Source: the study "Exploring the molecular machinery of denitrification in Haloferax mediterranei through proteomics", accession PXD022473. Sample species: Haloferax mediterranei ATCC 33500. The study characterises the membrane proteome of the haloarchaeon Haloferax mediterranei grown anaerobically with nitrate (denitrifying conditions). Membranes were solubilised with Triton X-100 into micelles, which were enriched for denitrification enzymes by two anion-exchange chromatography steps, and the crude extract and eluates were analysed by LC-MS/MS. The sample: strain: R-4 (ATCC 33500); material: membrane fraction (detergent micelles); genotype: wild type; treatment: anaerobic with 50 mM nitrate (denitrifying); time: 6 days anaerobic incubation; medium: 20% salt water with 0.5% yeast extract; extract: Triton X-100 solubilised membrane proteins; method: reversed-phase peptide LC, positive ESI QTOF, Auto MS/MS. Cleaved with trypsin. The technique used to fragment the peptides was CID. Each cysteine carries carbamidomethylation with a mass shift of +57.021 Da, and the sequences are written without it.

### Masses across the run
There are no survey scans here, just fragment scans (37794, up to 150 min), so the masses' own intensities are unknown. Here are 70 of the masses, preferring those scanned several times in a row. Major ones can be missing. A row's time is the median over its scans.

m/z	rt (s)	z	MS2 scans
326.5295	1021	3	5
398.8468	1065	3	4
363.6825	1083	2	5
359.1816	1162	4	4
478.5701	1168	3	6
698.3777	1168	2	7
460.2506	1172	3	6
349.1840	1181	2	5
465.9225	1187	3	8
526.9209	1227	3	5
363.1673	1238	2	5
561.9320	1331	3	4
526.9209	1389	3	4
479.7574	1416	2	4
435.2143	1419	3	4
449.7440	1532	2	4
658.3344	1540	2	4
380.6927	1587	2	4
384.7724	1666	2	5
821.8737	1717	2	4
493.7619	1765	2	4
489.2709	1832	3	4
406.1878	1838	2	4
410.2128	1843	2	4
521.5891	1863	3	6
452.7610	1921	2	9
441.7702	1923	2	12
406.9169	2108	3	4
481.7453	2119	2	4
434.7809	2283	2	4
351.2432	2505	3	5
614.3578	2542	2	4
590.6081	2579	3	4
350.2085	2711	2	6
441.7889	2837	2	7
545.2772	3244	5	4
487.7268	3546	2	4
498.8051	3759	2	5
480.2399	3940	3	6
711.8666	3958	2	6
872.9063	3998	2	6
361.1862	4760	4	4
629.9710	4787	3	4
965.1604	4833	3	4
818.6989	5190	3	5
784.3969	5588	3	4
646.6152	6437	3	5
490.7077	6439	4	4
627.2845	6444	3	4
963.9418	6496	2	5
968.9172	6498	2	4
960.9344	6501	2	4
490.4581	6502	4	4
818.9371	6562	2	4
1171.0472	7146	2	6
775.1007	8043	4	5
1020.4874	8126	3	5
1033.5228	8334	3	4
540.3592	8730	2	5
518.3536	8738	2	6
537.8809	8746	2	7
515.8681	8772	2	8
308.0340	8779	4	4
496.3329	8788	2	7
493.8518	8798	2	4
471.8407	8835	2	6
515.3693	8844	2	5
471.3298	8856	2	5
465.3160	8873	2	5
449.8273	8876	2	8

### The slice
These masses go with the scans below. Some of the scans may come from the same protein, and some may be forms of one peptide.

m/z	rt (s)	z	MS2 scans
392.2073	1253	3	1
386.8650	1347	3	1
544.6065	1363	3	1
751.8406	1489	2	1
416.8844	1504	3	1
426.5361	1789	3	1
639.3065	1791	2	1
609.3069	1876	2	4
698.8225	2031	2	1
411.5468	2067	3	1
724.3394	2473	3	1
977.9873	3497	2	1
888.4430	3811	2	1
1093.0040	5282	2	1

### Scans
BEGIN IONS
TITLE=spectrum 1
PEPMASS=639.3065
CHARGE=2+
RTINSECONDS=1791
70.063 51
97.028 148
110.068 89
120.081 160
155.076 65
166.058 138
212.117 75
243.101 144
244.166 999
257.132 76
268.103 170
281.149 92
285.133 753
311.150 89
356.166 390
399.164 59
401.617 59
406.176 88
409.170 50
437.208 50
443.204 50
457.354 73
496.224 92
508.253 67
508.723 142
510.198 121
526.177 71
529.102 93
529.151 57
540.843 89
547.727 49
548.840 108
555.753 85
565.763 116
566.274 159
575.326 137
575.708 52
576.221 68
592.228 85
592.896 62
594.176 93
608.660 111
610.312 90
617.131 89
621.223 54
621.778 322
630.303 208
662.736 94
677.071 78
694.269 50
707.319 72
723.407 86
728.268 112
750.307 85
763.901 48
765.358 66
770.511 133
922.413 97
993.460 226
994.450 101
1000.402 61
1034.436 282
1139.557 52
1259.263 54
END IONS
Peak labels: 244.166 y2 +PK; 922.413 y10; 993.460 y11 +A; 565.763 y12^2 +H; 285.133 b2 +FH; 356.166 b3 +A; 443.204 b4 +S; 1034.436 b11; 496.224 b5-18; 508.723 b11-18^2; 630.303 precursor-18^2; 70.063 immonium P; 120.081 immonium F
Possible peptides:
* FHASAGGGSFDPK - 0.90
Protein: Uncharacterized protein (HFX_1679, I3R575)

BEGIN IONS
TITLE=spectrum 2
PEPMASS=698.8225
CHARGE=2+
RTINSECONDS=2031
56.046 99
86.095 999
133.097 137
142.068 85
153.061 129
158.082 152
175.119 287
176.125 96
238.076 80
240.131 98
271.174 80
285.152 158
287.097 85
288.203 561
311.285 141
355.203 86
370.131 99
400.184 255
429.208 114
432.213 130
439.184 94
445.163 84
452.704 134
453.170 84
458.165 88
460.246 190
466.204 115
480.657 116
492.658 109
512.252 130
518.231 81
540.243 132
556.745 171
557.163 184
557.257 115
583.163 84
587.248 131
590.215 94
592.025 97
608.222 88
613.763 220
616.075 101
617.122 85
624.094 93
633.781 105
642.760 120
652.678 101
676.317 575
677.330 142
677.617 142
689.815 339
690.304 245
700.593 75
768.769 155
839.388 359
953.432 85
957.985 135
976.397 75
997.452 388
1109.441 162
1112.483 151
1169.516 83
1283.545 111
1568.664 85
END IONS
Peak labels: 175.119 y1 +R; 288.203 y2 +L; 460.246 y4 +GD; 676.317 y6 +SE; 839.388 y7 +Y; 997.452 y9 +GT; 1112.483 y10 +D; 556.745 y10^2; 1169.516 y11 +G; 613.763 y12^2 +G; 1283.545 y13 +G; 285.152 b4; 400.184 b5 +D; 1109.441 b12; 271.174 y2-17; 540.243 b7-18; 976.397 b11-18; 689.815 precursor-18^2; 690.304 precursor-17^2; 287.097 internal GGGD; 86.095 immonium L/I
Possible peptides:
* LGGGDGTYSEGDLR - 0.99
Protein: Uncharacterized protein (HFX_1679, I3R575)

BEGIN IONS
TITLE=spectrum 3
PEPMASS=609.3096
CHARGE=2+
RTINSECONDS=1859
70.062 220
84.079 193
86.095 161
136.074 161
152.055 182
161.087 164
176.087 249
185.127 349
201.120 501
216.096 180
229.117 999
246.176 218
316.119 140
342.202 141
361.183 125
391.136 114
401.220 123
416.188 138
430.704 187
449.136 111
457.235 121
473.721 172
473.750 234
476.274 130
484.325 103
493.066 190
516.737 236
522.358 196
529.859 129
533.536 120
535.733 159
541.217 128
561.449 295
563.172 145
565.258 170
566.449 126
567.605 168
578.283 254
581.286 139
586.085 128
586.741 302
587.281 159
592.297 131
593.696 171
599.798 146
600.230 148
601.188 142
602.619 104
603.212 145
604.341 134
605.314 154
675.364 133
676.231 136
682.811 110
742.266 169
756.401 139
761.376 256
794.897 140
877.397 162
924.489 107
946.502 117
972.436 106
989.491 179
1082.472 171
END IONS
Peak labels: -
Possible peptides: no peptide assigned

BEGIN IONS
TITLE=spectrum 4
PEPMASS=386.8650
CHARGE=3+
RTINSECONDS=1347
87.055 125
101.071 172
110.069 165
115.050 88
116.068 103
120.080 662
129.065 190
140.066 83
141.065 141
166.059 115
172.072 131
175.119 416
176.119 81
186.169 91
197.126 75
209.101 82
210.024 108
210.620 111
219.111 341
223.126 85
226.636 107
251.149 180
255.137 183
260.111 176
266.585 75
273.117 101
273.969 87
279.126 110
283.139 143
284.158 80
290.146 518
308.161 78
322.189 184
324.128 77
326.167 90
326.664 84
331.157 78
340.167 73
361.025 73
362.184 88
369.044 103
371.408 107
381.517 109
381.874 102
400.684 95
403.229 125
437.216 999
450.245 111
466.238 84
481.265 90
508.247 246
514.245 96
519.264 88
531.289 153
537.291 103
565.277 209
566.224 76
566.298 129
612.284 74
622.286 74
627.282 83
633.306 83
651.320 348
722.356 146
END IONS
Peak labels: 175.119 y1 +R; 290.146 y2 +D; 437.216 y3 +F; 219.111 y3^2; 508.247 y4 +A; 565.277 y5 +G; 283.139 y5^2; 622.286 y6 +G; 340.167 y7^2 +G; 251.149 b2 +IH; 322.189 b3 +A; 651.320 b8; 326.167 b8^2; 722.356 b9 +A; 273.117 y2-17; 331.157 y7-18^2; 514.245 y11-18^2; 519.264 b6-18; 633.306 b8-18; 87.055 internal GG-28; 101.071 internal AG-28; 115.050 internal GG; 129.065 internal AG; 172.072 internal GGG; 110.069 immonium H; 120.080 immonium F
Possible peptides:
* IHASAGGGAFDR - 0.90
Protein: Uncharacterized protein (HFX_1679, I3R575)

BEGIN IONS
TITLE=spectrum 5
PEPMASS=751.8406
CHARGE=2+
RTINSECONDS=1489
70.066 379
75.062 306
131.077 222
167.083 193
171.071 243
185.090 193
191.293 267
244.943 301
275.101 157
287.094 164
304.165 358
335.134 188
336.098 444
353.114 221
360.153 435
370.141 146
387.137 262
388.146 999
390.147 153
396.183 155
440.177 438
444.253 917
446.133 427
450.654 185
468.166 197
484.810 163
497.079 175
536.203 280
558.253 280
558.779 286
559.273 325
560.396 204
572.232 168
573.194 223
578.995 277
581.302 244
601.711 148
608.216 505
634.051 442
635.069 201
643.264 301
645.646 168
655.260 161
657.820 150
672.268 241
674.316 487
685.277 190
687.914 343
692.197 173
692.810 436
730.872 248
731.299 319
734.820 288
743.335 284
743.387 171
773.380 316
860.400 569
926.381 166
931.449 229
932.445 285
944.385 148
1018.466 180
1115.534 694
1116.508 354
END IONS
Peak labels: 444.253 y4; 559.273 y5 +D; 674.316 y6 +D; 773.380 y7 +V; 860.400 y8 +S; 931.449 y9 +A; 1018.466 y10 +S; 1115.534 y11 +P; 388.146 b4; 572.232 b6 +PS; 643.264 b7 +A; 944.385 b10 +SVD; 692.810 y14-17^2; 370.141 b4-18; 468.166 b5-17; 926.381 b10-18; 360.153 a4; 743.335 precursor-17^2; 70.066 immonium P
Possible peptides:
* TGDNPSASVDDPATR - 0.99
Protein: Uncharacterized protein (HFX_1679, I3R575)

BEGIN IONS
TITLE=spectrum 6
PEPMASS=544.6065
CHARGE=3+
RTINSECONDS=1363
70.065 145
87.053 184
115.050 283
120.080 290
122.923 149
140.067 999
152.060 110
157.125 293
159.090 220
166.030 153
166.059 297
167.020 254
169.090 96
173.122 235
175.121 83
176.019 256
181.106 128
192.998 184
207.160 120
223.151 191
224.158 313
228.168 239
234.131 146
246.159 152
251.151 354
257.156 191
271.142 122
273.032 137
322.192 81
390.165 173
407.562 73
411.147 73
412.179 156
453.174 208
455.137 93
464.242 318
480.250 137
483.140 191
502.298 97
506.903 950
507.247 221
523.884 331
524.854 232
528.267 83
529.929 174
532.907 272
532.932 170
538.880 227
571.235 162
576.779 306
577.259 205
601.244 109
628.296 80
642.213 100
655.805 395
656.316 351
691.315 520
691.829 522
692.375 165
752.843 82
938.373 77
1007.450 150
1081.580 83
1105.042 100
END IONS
Compared with scan 4, the neutral mass is about 473.22 Da heavier. Recurring here: that scan's b2, b3 and y1. Shifted by that mass, divided by the ion's charge: scan 4's y7^2 to 576.779 (y11^2 here).
Peak labels: 175.121 y1 +R; 576.779 y11^2; 655.805 y13^2 +SA; 691.315 y14^2 +A; 251.151 b2 +IH; 322.192 b3 +A; 480.250 b5 +SA; 628.296 b13^2; 223.151 a2; 120.080 immonium F
Possible peptides:
* IHASAGGGAFDRDTTR - 0.90
Protein: Uncharacterized protein (HFX_1679, I3R575)

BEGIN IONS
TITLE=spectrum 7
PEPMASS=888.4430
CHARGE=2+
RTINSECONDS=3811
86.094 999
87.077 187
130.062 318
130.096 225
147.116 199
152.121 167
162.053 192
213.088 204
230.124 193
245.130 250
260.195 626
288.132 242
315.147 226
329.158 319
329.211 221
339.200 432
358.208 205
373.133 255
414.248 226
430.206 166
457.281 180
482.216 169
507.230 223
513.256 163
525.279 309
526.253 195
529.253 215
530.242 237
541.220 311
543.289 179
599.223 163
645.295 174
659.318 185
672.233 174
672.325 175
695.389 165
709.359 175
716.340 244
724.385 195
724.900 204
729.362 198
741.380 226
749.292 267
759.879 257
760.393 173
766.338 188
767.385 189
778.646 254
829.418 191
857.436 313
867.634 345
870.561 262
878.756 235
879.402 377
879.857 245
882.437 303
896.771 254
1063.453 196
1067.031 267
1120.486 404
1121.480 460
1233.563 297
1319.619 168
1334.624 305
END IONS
Peak labels: 260.195 y2 +IK; 1063.453 y12; 1120.486 y13 +G; 1233.563 y14 +L; 1334.624 y15 +T; 759.879 y17^2 +AL; 329.158 b3 +WAA; 543.289 b5 +LT; 529.253 y5-18; 530.242 y5-17; 525.279 b5-18; 695.389 b7-18; 230.124 a2; 86.094 immonium L/I; 1121.480 y13 13C
Possible peptides:
* WAALTLGGGGGSNSDGDIK - 0.90
Protein: Uncharacterized protein (HFX_1679, I3R575)

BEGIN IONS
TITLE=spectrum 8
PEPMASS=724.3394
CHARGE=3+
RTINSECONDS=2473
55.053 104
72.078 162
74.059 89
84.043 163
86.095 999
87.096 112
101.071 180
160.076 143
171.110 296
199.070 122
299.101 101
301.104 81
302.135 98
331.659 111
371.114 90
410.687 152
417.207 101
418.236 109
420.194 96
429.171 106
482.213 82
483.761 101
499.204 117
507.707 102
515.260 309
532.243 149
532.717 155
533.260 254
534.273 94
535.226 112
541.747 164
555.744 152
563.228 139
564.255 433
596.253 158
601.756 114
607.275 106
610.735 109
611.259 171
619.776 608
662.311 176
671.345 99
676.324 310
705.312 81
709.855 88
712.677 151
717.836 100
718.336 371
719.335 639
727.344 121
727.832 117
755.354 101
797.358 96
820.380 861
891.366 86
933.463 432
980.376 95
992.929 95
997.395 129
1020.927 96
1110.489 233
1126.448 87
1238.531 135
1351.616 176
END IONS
Peak labels: 418.236 y4; 533.260 y5 +D; 662.311 y6 +E; 331.659 y6^2; 719.335 y7 +G; 820.380 y8 +T; 410.687 y8^2; 933.463 y9 +L; 171.110 b2 +LG; 997.395 b12; 499.204 b12^2; 1110.489 b13 +L; 555.744 b13^2; 1238.531 b14 +Q; 619.776 b14^2; 1351.616 b15 +L; 676.324 b15^2; 755.354 b17^2 +TG; 515.260 y5-18; 1020.927 y22-17^2; 611.259 b14-17^2; 717.836 b16-18^2; 718.336 precursor-18^3; 72.078 immonium V; 74.059 immonium T; 86.095 immonium L/I; 101.071 immonium Q
Possible peptides:
* LGGGGGSHSDGDLQLTGEDGSVR - 0.90
Protein: Uncharacterized protein (HFX_1679, I3R575)

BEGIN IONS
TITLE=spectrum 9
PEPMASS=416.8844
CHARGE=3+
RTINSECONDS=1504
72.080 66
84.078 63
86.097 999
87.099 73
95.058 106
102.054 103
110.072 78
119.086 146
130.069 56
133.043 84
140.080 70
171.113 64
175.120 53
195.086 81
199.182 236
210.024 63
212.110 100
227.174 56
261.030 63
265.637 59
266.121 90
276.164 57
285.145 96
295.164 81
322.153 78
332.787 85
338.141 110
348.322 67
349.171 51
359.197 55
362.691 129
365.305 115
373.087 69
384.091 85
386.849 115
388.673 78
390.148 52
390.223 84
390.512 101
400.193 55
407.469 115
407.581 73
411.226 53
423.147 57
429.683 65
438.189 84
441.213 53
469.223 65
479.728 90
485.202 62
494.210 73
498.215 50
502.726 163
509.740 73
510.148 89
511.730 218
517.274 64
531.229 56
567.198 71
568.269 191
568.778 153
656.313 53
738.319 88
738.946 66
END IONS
Peak labels: 175.120 y1 +R; 322.153 y2 +M(ox); 738.319 y7; 438.189 y8^2 +H; 511.730 y9^2 +F; 568.269 y10^2 +L; 227.174 b2 +IL; 429.683 y8-17^2; 479.728 y9-64^2; 502.726 y9-18^2; 199.182 a2; 86.097 immonium L/I; 110.072 immonium H; 87.099 immonium L/I 13C
Possible peptides:
* ILFHGNSGTM(ox)R - 0.90
Protein: Uncharacterized protein (HFX_1679, I3R575)

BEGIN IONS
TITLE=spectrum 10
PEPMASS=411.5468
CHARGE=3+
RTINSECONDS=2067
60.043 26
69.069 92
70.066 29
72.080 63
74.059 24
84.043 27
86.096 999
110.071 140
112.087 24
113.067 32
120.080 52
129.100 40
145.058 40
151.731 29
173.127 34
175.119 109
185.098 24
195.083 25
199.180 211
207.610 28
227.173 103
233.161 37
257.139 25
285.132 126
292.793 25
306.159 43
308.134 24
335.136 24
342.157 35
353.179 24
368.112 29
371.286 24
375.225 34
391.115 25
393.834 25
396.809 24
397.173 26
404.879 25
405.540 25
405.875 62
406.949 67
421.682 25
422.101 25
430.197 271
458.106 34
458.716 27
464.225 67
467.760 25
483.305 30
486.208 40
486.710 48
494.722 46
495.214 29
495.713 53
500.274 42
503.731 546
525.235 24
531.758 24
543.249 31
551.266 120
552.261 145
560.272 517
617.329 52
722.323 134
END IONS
Against scan 9, this peptide measures about 16.01 Da lighter. Recurring here: that scan's b2 and y1. Moved by the same mass, divided by the ion's charge: that scan's y7 to 722.323, y9^2 to 503.731, y10^2 to 560.272.
Peak labels: 175.119 y1 +R; 306.159 y2 +M; 464.225 y4 +GT; 551.266 y5 +S; 722.323 y7 +GN; 430.197 y8^2 +H; 503.731 y9^2 +F; 560.272 y10^2 +L; 227.173 b2 +IL; 421.682 y8-17^2; 494.722 y9-18^2; 495.214 y9-17^2; 199.180 a2; 405.540 precursor-18^3; 405.875 precursor-17^3; 257.139 internal FH-28; 285.132 internal FH; 342.157 internal FHG; 74.059 immonium T; 86.096 immonium L/I; 110.071 immonium H; 112.087 immonium R-17; 120.080 immonium F
Possible peptides:
* ILFHGNSGTMR - 0.99
Protein: Uncharacterized protein (HFX_1679, I3R575)

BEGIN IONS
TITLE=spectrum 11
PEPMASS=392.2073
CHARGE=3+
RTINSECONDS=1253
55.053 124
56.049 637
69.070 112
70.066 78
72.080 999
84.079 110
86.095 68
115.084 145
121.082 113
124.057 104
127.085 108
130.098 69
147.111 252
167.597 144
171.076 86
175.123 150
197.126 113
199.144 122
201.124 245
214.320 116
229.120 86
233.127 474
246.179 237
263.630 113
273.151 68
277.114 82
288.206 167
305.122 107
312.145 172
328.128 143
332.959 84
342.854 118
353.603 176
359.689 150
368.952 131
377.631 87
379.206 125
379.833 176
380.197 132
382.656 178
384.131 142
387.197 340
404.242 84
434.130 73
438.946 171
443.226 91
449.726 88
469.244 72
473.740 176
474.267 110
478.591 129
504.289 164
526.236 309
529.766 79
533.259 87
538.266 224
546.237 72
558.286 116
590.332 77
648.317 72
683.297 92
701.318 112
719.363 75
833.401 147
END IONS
Peak labels: 147.111 y1 +K; 246.179 y2 +V; 533.259 y5 +DGD; 359.689 y7^2 +GK; 833.401 y8 +D; 473.740 y9^2 +I; 538.266 y10^2 +E; 229.120 b2 +VE; 201.124 a2; 72.080 immonium V; 84.079 immonium K-17; 86.095 immonium L/I
Possible peptides:
* VEIDGKDGDVK - 0.99
Protein: Uncharacterized protein (HFX_1679, I3R575)

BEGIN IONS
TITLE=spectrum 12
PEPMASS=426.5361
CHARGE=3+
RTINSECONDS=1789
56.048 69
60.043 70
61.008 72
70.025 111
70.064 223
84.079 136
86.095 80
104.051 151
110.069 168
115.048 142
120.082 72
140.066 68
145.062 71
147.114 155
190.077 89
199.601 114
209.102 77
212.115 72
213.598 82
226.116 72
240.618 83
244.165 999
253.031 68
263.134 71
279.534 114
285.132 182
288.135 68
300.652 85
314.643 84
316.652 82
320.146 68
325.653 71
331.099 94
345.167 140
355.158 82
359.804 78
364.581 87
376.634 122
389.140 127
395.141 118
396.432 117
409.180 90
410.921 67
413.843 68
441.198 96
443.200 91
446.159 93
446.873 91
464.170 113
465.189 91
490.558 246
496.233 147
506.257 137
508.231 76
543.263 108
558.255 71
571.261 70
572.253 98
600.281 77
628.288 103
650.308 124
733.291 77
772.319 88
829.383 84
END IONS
The same neutral mass as scan 1, in a different charge state and at about the same time. Recurring here: that scan's b2, b4 and y2.
Peak labels: 147.114 y1 +K; 244.165 y2 +P; 506.257 y4 +FD; 650.308 y6 +GS; 325.653 y6^2; 285.132 b2 +FH; 443.200 b4 +AS; 571.261 b6 +AG; 628.288 b7 +G; 314.643 b7^2; 316.652 y6-18^2; 345.167 y7-18^2; 496.233 b5-18; 543.263 a6; 600.281 a7; 60.043 immonium S; 70.064 immonium P; 84.079 immonium K-17; 110.069 immonium H; 120.082 immonium F
Possible peptides:
* FHASAGGGSFDPK - 0.99
Protein: Uncharacterized protein (HFX_1679, I3R575)

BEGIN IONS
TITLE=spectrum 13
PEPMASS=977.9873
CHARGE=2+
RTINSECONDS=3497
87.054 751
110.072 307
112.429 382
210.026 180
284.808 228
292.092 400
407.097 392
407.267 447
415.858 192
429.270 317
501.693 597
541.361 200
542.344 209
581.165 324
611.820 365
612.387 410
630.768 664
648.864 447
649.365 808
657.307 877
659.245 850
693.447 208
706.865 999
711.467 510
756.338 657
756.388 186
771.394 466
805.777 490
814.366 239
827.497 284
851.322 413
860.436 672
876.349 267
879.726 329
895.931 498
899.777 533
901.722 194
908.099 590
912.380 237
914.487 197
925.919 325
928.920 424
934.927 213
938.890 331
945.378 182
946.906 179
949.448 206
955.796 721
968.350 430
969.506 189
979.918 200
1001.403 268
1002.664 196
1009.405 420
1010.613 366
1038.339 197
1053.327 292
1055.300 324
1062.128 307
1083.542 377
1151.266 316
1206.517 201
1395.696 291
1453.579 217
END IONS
Peak labels: 541.361 y4; 612.387 y5 +A; 711.467 y6 +V; 1010.613 y9 +IAD; 648.864 y12^2 +GND; 949.448 y17^2; 659.245 b6; 611.820 y11-17^2
Possible peptides:
* GLEDEDGNDIADVAIRPR - 0.90
Protein: Uncharacterized protein (HFX_1679, I3R575)

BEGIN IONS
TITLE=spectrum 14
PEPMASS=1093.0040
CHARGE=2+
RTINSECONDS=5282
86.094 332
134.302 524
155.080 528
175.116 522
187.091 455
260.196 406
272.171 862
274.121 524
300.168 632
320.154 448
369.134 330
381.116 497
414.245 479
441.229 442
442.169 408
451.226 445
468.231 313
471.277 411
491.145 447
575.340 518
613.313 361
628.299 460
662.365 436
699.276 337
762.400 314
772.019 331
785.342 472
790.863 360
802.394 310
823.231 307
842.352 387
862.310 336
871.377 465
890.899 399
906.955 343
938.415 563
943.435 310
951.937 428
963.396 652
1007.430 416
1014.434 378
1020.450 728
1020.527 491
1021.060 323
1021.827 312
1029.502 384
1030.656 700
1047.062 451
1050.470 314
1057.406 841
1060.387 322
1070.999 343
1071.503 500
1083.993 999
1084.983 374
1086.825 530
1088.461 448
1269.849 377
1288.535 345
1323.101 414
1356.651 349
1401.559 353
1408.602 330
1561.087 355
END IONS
Peak labels: 175.116 y1 +R; 451.226 y3 +EF; 1083.993 precursor-18^2; 86.094 immonium L/I
Possible peptides:
* SGVEIEGDYLGLGVETDEFR - 0.60
Protein: Uncharacterized protein (HFX_1679, I3R575), if the peptide is right

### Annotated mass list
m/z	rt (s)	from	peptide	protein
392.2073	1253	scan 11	VEIDGKDGDVK	Uncharacterized protein (I3R575)
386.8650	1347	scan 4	IHASAGGGAFDR	Uncharacterized protein (I3R575)
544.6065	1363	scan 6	IHASAGGGAFDRDTTR	Uncharacterized protein (I3R575)
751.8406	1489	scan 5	TGDNPSASVDDPATR	Uncharacterized protein (I3R575)
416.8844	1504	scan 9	ILFHGNSGTM(ox)R	Uncharacterized protein (I3R575)
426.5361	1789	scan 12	FHASAGGGSFDPK	Uncharacterized protein (I3R575)
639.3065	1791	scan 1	FHASAGGGSFDPK	Uncharacterized protein (I3R575)
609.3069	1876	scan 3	not assigned	-
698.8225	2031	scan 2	LGGGDGTYSEGDLR	Uncharacterized protein (I3R575)
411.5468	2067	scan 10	ILFHGNSGTMR	Uncharacterized protein (I3R575)
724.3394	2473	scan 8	LGGGGGSHSDGDLQLTGEDGSVR	Uncharacterized protein (I3R575)
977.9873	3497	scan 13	GLEDEDGNDIADVAIRPR	Uncharacterized protein (I3R575)
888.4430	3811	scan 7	WAALTLGGGGGSNSDGDIK	Uncharacterized protein (I3R575)
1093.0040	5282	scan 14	SGVEIEGDYLGLGVETDEFR (uncertain)	Uncharacterized protein (I3R575), if the peptide is right

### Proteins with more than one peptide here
- Scans 1, 2, 4, 5, 6, 7, 8, 9, 10, 11, 12 and 13: 10 peptides of Uncharacterized protein (HFX_1679, I3R575). These scans cover residues 42-55, 65-80, 115-150, 154-164, 169-205, 230-240 and 303-317 of its 504 residues. Scan 14 may belong here too.